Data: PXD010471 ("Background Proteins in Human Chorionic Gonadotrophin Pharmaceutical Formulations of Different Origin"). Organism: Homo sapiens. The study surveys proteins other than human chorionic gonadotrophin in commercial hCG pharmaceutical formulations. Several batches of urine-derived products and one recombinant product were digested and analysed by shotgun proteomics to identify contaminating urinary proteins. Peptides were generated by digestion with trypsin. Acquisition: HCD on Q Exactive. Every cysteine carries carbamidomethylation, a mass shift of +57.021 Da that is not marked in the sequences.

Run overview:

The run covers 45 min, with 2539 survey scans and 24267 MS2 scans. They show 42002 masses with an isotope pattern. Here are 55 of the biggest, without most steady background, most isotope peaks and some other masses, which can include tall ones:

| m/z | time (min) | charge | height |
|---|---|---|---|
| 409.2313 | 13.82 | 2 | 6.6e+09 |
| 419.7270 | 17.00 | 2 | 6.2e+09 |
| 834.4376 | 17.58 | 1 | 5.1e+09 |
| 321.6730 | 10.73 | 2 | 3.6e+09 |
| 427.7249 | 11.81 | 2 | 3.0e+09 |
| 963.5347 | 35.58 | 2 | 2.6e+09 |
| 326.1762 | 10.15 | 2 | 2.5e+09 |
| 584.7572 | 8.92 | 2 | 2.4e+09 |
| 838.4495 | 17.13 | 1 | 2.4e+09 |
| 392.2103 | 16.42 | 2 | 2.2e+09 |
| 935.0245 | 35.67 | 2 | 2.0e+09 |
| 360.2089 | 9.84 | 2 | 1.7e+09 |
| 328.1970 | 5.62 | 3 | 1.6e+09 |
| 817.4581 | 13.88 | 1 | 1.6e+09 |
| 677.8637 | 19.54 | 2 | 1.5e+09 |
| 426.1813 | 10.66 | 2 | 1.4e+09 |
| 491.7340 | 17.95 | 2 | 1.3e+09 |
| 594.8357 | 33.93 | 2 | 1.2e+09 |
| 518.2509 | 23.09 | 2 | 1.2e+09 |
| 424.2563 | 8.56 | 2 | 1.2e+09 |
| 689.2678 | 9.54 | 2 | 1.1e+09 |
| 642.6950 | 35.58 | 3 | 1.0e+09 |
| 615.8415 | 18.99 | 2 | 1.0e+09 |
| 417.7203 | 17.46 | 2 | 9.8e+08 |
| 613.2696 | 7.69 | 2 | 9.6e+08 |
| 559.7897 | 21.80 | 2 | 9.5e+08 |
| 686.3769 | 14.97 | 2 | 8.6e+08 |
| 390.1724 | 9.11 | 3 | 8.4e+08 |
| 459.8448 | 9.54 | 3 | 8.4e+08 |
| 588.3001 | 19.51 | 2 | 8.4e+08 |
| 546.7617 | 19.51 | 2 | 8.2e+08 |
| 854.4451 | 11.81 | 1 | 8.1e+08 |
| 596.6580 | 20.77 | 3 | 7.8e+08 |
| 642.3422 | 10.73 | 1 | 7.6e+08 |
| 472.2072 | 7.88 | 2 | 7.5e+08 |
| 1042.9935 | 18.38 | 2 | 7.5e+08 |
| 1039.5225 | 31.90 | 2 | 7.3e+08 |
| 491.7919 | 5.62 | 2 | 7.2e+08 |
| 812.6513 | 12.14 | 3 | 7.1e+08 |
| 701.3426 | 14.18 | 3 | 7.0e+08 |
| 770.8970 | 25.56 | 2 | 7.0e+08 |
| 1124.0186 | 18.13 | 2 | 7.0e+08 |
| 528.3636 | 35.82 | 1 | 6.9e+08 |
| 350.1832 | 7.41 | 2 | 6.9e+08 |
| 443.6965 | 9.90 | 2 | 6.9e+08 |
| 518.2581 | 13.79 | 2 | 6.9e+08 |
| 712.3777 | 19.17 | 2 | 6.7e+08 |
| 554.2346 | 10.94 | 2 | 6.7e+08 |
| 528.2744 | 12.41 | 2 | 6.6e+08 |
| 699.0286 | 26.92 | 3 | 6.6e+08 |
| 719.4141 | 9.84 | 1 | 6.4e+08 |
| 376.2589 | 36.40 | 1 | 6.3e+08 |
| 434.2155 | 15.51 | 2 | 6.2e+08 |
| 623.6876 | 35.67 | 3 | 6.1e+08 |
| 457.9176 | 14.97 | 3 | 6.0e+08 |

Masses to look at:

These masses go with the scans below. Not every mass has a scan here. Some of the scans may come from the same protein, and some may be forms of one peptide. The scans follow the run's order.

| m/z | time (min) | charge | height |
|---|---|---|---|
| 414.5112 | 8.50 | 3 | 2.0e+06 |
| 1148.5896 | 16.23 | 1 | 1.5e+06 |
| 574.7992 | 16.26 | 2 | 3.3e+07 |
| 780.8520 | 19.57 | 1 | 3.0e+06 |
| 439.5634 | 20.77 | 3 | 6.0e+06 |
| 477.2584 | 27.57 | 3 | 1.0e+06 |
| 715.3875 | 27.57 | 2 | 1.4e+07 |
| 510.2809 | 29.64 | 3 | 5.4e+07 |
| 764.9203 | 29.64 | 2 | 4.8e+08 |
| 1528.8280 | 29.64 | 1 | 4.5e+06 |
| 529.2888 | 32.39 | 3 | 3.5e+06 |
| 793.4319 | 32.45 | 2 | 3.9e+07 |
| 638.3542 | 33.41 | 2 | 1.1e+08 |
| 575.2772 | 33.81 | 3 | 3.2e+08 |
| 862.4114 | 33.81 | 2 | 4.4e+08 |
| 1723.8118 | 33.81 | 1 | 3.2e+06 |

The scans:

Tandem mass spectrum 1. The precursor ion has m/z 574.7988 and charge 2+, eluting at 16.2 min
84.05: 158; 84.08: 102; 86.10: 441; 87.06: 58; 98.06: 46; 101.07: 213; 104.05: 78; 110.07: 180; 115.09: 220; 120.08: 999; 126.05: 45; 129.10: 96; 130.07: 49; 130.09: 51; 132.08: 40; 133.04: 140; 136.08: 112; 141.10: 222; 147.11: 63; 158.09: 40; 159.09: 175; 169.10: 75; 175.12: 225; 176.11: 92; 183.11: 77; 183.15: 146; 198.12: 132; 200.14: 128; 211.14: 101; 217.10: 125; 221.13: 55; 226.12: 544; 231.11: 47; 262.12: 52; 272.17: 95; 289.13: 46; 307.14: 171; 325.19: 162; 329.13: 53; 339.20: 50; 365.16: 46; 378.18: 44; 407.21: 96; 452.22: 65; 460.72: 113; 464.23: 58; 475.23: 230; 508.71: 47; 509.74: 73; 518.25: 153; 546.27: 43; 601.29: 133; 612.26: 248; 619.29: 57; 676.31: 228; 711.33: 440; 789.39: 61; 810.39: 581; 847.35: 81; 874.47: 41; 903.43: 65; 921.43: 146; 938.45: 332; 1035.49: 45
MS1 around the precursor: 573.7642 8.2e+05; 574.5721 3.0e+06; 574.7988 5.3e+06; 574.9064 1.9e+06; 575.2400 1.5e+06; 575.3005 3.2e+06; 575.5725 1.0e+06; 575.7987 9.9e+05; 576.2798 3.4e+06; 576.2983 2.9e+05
Proposed peptides: {"LPQVVCNYR": "99%"}
Source protein: Choriogonadotropin subunit beta variant 2 (CGB2, Q6NT52) (or a close relative)
Explained peaks:
* 175.12 = y1
* 452.22 = y3
* 612.26 = y4
* 711.33 = y5
* 810.39 = y6
* 938.45 = y7
* 1035.49 = y8
* 518.25 = y8++
* 211.14 = b2
* 339.20 = b3
* 158.09 = y1-NH3
* 921.43 = y7-NH3
* 509.74 = y8-NH3++
* 183.15 = a2
* 325.19 = internal PQV
* 84.05 = imm. Q-NH3
* 86.10 = imm. L/I
* 87.06 = imm. N
* 101.07 = imm. Q
* 133.04 = imm. C(cam)
* 136.08 = imm. Y

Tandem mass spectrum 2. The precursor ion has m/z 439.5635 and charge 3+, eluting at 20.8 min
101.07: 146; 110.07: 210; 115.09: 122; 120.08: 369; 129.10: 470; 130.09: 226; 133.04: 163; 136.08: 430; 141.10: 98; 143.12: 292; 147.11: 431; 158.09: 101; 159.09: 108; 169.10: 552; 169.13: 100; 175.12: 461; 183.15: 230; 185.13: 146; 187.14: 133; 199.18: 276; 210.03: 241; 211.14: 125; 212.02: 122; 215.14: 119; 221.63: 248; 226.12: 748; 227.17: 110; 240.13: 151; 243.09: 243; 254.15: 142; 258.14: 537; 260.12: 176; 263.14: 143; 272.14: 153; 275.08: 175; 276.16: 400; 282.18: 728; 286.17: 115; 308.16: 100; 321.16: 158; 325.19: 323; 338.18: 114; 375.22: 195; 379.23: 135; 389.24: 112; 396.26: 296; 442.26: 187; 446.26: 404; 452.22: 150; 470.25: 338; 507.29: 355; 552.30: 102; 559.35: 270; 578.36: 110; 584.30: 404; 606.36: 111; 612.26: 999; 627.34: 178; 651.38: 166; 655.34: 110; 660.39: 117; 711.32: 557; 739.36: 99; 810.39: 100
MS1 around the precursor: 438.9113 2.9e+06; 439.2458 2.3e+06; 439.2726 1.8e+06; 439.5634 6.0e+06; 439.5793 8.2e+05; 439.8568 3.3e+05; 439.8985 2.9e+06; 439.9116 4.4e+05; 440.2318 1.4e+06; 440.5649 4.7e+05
Compared with scan 1, this peptide measures about 168.09 Da heavier. The peaks in common include that scan's y1, y3, y4, y5 and y6. Shifted by that mass: that scan's b2 to 379.23 (b4 here), b3 to 507.29 (b5 here).
Proposed peptides: {"PALPQVVCNYR": "99%"}
Source protein: Choriogonadotropin subunit beta variant 2 (CGB2, Q6NT52) (or a close relative)
Explained peaks:
* 175.12 = y1
* 338.18 = y2
* 452.22 = y3
* 612.26 = y4
* 711.32 = y5
* 810.39 = y6
* 169.10 = b2
* 282.18 = b3
* 379.23 = b4
* 507.29 = b5
* 606.36 = b6
* 158.09 = y1-NH3
* 321.16 = y2-NH3
* 141.10 = a2
* 578.36 = a6
* 325.19 = internal PQV
* 101.07 = imm. Q
* 133.04 = imm. C(cam)
* 136.08 = imm. Y

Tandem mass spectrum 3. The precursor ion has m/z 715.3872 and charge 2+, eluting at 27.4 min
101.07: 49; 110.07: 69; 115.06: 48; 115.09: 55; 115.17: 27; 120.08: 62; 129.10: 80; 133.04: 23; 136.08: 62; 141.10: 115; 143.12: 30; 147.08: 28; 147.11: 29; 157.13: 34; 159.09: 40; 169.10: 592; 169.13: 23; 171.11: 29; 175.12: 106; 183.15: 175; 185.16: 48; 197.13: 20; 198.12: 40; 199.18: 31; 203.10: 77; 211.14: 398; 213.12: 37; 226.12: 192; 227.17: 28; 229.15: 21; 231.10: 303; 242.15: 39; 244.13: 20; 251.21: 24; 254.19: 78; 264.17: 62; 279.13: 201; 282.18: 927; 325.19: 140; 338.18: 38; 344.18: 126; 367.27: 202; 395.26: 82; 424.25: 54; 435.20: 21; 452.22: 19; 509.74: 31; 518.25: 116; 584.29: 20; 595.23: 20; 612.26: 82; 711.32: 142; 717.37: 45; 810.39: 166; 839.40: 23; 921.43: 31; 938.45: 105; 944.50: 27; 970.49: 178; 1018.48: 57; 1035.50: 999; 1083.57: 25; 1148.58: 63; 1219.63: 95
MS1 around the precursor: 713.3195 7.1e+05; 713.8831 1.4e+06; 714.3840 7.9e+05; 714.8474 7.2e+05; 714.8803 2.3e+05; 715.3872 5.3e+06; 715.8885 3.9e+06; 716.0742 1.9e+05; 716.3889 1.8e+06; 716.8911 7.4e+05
Compared with scan 2, the neutral mass is about 113.09 Da heavier. The peaks in common include that scan's y1, y2, y3, y4, y5 and y6. Shifted by that mass: that scan's b2 to 282.18 (b3 here), b3 to 395.26 (b4 here).
Proposed peptides: {"LPALPQVVCNYR": "99%"}
Source protein: Choriogonadotropin subunit beta variant 2 (CGB2, Q6NT52) (or a close relative)
Explained peaks:
* 175.12 = y1
* 338.18 = y2
* 452.22 = y3
* 612.26 = y4
* 711.32 = y5
* 810.39 = y6
* 938.45 = y7
* 1035.50 = y8
* 518.25 = y8++
* 1148.58 = y9
* 1219.63 = y10
* 211.14 = b2
* 282.18 = b3
* 395.26 = b4
* 435.20 = y3-NH3
* 595.23 = y4-NH3
* 921.43 = y7-NH3
* 1018.48 = y8-NH3
* 509.74 = y8-NH3++
* 264.17 = b3-H2O
* 183.15 = a2
* 254.19 = a3
* 367.27 = a4
* 141.10 = internal PA-CO
* 169.10 = internal PA
* 198.12 = internal PQ-CO
* 226.12 = internal PQ
* 325.19 = internal PQV
* 424.25 = internal PQVV
* 584.29 = internal PQVVC
* 101.07 = imm. Q
* 133.04 = imm. C(cam)
* 136.08 = imm. Y

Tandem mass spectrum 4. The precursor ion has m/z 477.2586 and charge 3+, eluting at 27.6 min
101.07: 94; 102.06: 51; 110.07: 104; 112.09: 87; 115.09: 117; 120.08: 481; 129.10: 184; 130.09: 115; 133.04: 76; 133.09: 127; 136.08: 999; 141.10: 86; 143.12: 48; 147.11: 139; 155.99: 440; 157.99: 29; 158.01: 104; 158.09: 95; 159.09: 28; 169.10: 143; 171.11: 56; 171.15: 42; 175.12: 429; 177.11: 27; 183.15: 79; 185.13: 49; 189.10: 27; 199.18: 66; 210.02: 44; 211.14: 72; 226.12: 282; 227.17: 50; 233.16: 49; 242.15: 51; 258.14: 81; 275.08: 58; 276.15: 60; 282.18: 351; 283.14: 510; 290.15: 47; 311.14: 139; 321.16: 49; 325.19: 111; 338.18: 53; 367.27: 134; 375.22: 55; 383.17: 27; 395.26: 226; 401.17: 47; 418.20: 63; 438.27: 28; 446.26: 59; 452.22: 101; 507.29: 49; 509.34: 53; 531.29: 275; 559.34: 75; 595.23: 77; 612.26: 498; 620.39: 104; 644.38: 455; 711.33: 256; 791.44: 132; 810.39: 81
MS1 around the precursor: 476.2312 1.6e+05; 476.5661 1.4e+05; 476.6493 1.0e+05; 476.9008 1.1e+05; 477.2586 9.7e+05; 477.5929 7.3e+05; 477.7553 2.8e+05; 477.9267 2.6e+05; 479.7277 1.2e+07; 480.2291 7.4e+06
The same neutral mass as scan 3, in a different charge state and at about the same time. The peaks in common include scan 3's b3, b4, y1, y2, y3, y4, y5 and y6.
Proposed peptides: {"LPALPQVVCNYR": "99%"}
Source protein: Choriogonadotropin subunit beta variant 2 (CGB2, Q6NT52) (or a close relative)
Explained peaks:
* 175.12 = y1
* 338.18 = y2
* 452.22 = y3
* 612.26 = y4
* 711.33 = y5
* 810.39 = y6
* 211.14 = b2
* 282.18 = b3
* 395.26 = b4
* 158.09 = y1-NH3
* 321.16 = y2-NH3
* 595.23 = y4-NH3
* 183.15 = a2
* 367.27 = a4
* 325.19 = internal PQV
* 438.27 = internal LPQV
* 507.29 = internal PALPQ
* 101.07 = imm. Q
* 112.09 = imm. R-NH3
* 133.04 = imm. C(cam)
* 136.08 = imm. Y

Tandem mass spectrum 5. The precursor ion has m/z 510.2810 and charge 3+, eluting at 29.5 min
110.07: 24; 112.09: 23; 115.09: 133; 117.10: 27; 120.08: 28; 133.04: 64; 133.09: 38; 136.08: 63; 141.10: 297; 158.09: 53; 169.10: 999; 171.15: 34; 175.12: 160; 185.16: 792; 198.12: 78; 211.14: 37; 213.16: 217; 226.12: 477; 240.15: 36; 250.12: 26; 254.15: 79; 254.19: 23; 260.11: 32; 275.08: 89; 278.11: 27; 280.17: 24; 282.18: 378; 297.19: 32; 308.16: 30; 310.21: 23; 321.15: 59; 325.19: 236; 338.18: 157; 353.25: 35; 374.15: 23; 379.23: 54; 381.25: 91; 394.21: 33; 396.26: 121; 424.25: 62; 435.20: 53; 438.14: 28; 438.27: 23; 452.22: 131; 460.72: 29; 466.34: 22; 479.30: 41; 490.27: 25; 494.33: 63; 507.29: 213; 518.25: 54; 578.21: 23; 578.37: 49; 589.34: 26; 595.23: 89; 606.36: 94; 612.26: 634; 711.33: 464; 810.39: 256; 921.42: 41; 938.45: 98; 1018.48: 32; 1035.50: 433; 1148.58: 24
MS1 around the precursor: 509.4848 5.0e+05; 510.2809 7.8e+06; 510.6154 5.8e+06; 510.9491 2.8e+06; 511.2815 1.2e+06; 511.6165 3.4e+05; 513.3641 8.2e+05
Against scan 3, this peptide measures about 99.06 Da heavier. Shared peaks include that scan's y3, y4, y5, y6, y7, y8, y8++ and y9. Moved by the same mass: scan 3's b2 to 310.21 (b3 here), b3 to 381.25 (b4 here), b4 to 494.33 (b5 here).
Proposed peptides: {"VLPALPQVVCNYR": "99%"}
Source protein: Choriogonadotropin subunit beta variant 2 (CGB2, Q6NT52) (or a close relative)
Explained peaks:
* 175.12 = y1
* 338.18 = y2
* 452.22 = y3
* 612.26 = y4
* 711.33 = y5
* 810.39 = y6
* 938.45 = y7
* 1035.50 = y8
* 518.25 = y8++
* 1148.58 = y9
* 213.16 = b2
* 310.21 = b3
* 381.25 = b4
* 494.33 = b5
* 158.09 = y1-NH3
* 321.15 = y2-NH3
* 435.20 = y3-NH3
* 595.23 = y4-NH3
* 921.42 = y7-NH3
* 1018.48 = y8-NH3
* 185.16 = a2
* 353.25 = a4
* 466.34 = a5
* 141.10 = internal PA-CO
* 169.10 = internal PA
* 198.12 = internal PQ-CO
* 211.14 = internal LP
* 226.12 = internal PQ
* 250.12 = internal NY-CO
* 260.11 = internal VC
* 275.08 = internal CN
* 278.11 = internal NY
* 282.18 = internal LPA
* 325.19 = internal PQV
* 374.15 = internal VCN
* 379.23 = internal PALP
* 424.25 = internal PQVV
* 438.14 = internal CNY
* 438.27 = internal LPQV
* 507.29 = internal PALPQ
* 606.36 = internal PALPQV
* 112.09 = imm. R-NH3
* 133.04 = imm. C(cam)
* 136.08 = imm. Y

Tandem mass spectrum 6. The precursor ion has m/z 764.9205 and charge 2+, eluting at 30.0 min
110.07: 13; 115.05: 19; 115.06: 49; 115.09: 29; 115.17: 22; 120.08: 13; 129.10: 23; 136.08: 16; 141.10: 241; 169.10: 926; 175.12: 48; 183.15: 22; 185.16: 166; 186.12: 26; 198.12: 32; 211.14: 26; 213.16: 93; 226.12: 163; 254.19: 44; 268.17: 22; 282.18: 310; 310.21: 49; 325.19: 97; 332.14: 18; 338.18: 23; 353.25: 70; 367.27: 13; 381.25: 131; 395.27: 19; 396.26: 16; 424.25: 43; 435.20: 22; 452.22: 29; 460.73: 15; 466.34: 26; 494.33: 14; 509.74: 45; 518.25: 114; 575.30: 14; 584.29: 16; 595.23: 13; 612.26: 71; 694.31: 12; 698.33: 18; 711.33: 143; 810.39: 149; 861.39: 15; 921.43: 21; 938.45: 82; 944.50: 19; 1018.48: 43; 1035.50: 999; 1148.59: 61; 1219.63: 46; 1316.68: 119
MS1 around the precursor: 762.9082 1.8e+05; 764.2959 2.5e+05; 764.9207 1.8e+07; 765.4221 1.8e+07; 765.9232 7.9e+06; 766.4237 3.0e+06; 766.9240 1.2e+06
Same neutral mass as scan 5, in a different charge state and at about the same time. The peaks in common include scan 5's y3, y4, y5, y6, y7, y8, y8++ and y9.
Proposed peptides: {"VLPALPQVVCNYR": "99%"}
Source protein: Choriogonadotropin subunit beta variant 2 (CGB2, Q6NT52) (or a close relative)
Explained peaks:
* 175.12 = y1
* 338.18 = y2
* 452.22 = y3
* 612.26 = y4
* 711.33 = y5
* 810.39 = y6
* 938.45 = y7
* 1035.50 = y8
* 518.25 = y8++
* 1148.59 = y9
* 1219.63 = y10
* 1316.68 = y11
* 213.16 = b2
* 310.21 = b3
* 381.25 = b4
* 494.33 = b5
* 435.20 = y3-NH3
* 595.23 = y4-NH3
* 921.43 = y7-NH3
* 1018.48 = y8-NH3
* 509.74 = y8-NH3++
* 185.16 = a2
* 353.25 = a4
* 466.34 = a5
* 141.10 = internal PA-CO
* 169.10 = internal PA
* 183.15 = internal LP-CO
* 198.12 = internal PQ-CO
* 211.14 = internal LP
* 226.12 = internal PQ
* 282.18 = internal LPA
* 325.19 = internal PQV
* 395.27 = internal LPAL
* 424.25 = internal PQVV
* 698.33 = internal PQVVCN
* 136.08 = imm. Y

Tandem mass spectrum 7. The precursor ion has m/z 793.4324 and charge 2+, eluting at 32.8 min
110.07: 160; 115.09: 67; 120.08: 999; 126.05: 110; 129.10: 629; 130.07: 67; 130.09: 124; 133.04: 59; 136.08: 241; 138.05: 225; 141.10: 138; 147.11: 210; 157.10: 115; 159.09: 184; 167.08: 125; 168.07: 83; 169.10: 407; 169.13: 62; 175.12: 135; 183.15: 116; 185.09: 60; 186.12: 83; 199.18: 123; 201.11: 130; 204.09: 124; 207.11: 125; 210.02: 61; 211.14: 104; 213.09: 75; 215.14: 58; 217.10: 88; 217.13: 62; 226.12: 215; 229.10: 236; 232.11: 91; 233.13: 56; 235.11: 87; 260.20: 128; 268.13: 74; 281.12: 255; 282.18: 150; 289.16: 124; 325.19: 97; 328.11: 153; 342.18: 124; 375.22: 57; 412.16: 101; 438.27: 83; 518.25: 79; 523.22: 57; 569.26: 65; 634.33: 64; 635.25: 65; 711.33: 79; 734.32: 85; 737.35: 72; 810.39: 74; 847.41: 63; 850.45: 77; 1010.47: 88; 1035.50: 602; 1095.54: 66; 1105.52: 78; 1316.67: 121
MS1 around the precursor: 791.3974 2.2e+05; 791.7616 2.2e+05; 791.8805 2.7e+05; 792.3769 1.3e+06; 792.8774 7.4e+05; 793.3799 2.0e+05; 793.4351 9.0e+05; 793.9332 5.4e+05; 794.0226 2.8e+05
Relative to scan 6, the neutral mass is about 57.02 Da heavier. Recurring here: scan 6's y1, y5, y6, y8, y8++ and y11. Shifted by that mass: that scan's b4 to 438.27 (b5 here).
Proposed peptides: {"GVLPALPQVVCNYR": "99%"}
Source protein: Choriogonadotropin subunit beta variant 2 (CGB2, Q6NT52) (or a close relative)
Explained peaks:
* 175.12 = y1
* 711.33 = y5
* 810.39 = y6
* 1035.50 = y8
* 518.25 = y8++
* 1316.67 = y11
* 157.10 = b2
* 438.27 = b5
* 129.10 = a2
* 282.18 = internal LPA
* 325.19 = internal PQV
* 133.04 = imm. C(cam)
* 136.08 = imm. Y

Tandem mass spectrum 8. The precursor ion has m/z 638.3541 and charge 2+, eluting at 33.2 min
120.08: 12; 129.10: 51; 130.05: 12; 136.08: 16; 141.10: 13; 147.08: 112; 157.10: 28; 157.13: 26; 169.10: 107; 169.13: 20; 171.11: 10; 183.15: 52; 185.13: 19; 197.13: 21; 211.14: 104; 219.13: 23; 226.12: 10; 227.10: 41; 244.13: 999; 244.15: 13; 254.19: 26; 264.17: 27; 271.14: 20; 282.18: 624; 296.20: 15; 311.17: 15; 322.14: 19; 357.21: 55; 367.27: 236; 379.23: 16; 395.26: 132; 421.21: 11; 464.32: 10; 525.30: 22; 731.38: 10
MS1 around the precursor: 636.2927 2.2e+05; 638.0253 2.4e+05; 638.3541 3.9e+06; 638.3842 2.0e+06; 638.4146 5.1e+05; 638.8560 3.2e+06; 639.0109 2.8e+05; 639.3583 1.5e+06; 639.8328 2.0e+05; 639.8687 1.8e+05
Proposed peptides: unknown

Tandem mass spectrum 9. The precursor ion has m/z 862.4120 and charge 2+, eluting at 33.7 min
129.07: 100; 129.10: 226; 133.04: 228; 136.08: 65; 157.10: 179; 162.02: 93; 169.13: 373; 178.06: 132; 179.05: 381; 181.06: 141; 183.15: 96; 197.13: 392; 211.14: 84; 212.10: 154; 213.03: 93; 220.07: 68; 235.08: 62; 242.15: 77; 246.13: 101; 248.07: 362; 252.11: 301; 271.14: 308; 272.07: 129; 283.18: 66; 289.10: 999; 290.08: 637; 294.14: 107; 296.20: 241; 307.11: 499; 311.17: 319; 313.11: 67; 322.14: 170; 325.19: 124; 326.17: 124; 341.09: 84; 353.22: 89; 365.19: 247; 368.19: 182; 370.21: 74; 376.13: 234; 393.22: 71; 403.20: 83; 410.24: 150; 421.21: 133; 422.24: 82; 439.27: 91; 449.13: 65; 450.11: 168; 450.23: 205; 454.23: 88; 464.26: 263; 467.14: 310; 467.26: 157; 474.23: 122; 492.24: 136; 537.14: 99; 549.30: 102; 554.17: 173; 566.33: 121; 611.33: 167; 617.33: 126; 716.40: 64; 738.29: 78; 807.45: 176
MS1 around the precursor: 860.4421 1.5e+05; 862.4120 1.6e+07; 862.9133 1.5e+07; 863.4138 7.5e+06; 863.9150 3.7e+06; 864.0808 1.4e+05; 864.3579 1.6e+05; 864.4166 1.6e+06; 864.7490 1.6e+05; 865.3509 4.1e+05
Proposed peptides: {"GVNPVVSYAVALSCQC": "99%"}
Source protein: Choriogonadotropin subunit beta variant 2 (CGB2, Q6NT52) (or a close relative)
Explained peaks:
* 179.05 = y1
* 307.11 = y2
* 467.14 = y3
* 554.17 = y4
* 738.29 = y6
* 157.10 = b2
* 271.14 = b3
* 368.19 = b4
* 467.26 = b5
* 566.33 = b6
* 289.10 = y2-H2O
* 290.08 = y2-NH3
* 449.13 = y3-H2O
* 450.11 = y3-NH3
* 537.14 = y4-NH3
* 450.23 = b5-NH3
* 549.30 = b6-NH3
* 129.10 = a2
* 439.27 = a5
* 242.15 = internal AVA
* 296.20 = internal PVV
* 311.17 = internal VNP
* 322.14 = internal SYA
* 376.13 = internal SCQ
* 410.24 = internal VNPV
* 421.21 = internal VSYA
* 133.04 = imm. C(cam)
* 136.08 = imm. Y

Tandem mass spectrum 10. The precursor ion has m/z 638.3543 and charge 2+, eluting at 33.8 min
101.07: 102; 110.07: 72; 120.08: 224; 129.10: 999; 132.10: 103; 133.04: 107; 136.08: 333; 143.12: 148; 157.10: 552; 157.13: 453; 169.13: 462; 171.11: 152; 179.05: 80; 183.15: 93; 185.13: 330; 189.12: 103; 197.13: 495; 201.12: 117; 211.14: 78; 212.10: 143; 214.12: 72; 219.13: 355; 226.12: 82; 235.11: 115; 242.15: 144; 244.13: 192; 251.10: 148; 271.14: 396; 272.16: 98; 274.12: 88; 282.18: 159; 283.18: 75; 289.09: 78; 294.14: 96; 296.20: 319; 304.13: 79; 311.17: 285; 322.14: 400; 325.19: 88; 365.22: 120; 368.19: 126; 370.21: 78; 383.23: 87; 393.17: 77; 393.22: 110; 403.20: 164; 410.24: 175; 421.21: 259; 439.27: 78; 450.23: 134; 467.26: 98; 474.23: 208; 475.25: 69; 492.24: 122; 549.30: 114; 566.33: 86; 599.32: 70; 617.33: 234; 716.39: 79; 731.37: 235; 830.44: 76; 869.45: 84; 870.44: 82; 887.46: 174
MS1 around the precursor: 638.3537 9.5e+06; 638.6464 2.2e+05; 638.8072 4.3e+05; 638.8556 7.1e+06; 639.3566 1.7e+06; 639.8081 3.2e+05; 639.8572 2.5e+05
Compared with scan 9, the neutral mass is about 448.12 Da lighter. Shared peaks include scan 9's b2, b3, b4, b5 and b6.
Proposed peptides: {"GVNPVVSYAVALS": "99%"}
Source protein: Choriogonadotropin subunit beta variant 2 (CGB2, Q6NT52) (or a close relative)
Explained peaks:
* 219.13 = y2
* 157.10 = b2
* 271.14 = b3
* 368.19 = b4
* 467.26 = b5
* 566.33 = b6
* 887.46 = b9
* 201.12 = y2-H2O
* 272.16 = y3-H2O
* 450.23 = b5-NH3
* 549.30 = b6-NH3
* 869.45 = b9-H2O
* 870.44 = b9-NH3
* 129.10 = a2
* 439.27 = a5
* 242.15 = internal AVA
* 296.20 = internal PVV
* 304.13 = internal SYA-H2O
* 311.17 = internal VNP
* 322.14 = internal SYA
* 383.23 = internal PVVS
* 410.24 = internal VNPV
* 421.21 = internal VSYA
* 617.33 = internal PVVSYA
* 136.08 = imm. Y

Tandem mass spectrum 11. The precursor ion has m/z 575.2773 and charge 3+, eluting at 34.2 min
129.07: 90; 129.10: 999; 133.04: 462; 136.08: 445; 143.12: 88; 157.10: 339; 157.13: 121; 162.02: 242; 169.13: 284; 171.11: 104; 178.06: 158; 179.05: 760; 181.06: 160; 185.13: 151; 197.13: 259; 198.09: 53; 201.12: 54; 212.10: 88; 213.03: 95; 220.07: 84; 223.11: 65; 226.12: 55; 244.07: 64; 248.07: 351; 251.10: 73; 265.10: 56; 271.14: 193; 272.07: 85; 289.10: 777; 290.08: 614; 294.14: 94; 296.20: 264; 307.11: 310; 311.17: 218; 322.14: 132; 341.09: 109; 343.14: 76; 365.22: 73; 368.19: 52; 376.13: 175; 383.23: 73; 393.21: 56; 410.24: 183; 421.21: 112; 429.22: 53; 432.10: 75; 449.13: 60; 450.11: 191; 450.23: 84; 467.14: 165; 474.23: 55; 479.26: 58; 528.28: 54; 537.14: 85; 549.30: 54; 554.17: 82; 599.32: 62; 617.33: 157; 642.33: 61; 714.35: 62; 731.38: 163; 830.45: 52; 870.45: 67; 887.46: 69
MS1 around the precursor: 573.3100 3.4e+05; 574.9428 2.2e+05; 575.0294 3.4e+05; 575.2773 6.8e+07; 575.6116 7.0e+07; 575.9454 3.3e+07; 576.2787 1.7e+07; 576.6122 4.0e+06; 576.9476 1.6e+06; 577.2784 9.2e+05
The same neutral mass as scan 9, at another charge and at about the same time. Recurring here: scan 9's b2, b3, b4, y1, y2, y3 and y4.
Proposed peptides: {"GVNPVVSYAVALSCQC": "99%"}
Source protein: Choriogonadotropin subunit beta variant 2 (CGB2, Q6NT52) (or a close relative)
Explained peaks:
* 179.05 = y1
* 307.11 = y2
* 467.14 = y3
* 554.17 = y4
* 157.10 = b2
* 271.14 = b3
* 368.19 = b4
* 887.46 = b9
* 289.10 = y2-H2O
* 290.08 = y2-NH3
* 449.13 = y3-H2O
* 450.11 = y3-NH3
* 537.14 = y4-NH3
* 450.23 = b5-NH3
* 549.30 = b6-NH3
* 129.10 = a2
* 143.12 = internal AV-CO
* 157.13 = internal AL-CO
* 169.13 = internal PV-CO
* 171.11 = internal AV
* 185.13 = internal AL
* 197.13 = internal PV
* 201.12 = internal LS
* 212.10 = internal NP
* 220.07 = internal SC-CO
* 223.11 = internal SY-CO
* 248.07 = internal SC
* 251.10 = internal SY
* 296.20 = internal PVV
* 311.17 = internal VNP
* 322.14 = internal SYA
* 376.13 = internal SCQ
* 383.23 = internal PVVS
* 410.24 = internal VNPV
* 421.21 = internal VSYA
* 617.33 = internal PVVSYA
* 133.04 = imm. C(cam)
* 136.08 = imm. Y

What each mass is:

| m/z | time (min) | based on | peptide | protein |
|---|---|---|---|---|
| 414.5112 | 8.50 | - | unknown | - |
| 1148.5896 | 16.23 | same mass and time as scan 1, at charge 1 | LPQVVCNYR | CGB2 (or a close relative) |
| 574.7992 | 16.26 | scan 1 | LPQVVCNYR | CGB2 (or a close relative) |
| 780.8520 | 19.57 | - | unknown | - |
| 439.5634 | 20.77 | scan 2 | PALPQVVCNYR | CGB2 (or a close relative) |
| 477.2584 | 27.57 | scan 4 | LPALPQVVCNYR | CGB2 (or a close relative) |
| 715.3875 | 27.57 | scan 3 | LPALPQVVCNYR | CGB2 (or a close relative) |
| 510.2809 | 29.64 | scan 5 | VLPALPQVVCNYR | CGB2 (or a close relative) |
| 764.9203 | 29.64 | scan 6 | VLPALPQVVCNYR | CGB2 (or a close relative) |
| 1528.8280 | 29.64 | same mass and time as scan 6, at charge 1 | VLPALPQVVCNYR | CGB2 (or a close relative) |
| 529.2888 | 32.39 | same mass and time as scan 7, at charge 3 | GVLPALPQVVCNYR | CGB2 (or a close relative) |
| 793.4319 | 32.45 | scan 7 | GVLPALPQVVCNYR | CGB2 (or a close relative) |
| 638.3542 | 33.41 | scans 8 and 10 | GVNPVVSYAVALS | CGB2 (or a close relative) |
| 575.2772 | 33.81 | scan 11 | GVNPVVSYAVALSCQC | CGB2 (or a close relative) |
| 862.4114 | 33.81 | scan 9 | GVNPVVSYAVALSCQC | CGB2 (or a close relative) |
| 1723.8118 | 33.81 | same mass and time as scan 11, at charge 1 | GVNPVVSYAVALSCQC | CGB2 (or a close relative) |

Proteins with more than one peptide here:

- Scans 1, 2, 3, 4, 5, 6, 7, 9, 10 and 11: 7 peptides of Choriogonadotropin subunit beta variant 2 (CGB2, Q6NT52). These scans cover residues 65-78 and 93-108 of its 163 residues. Each could also come from a close relative.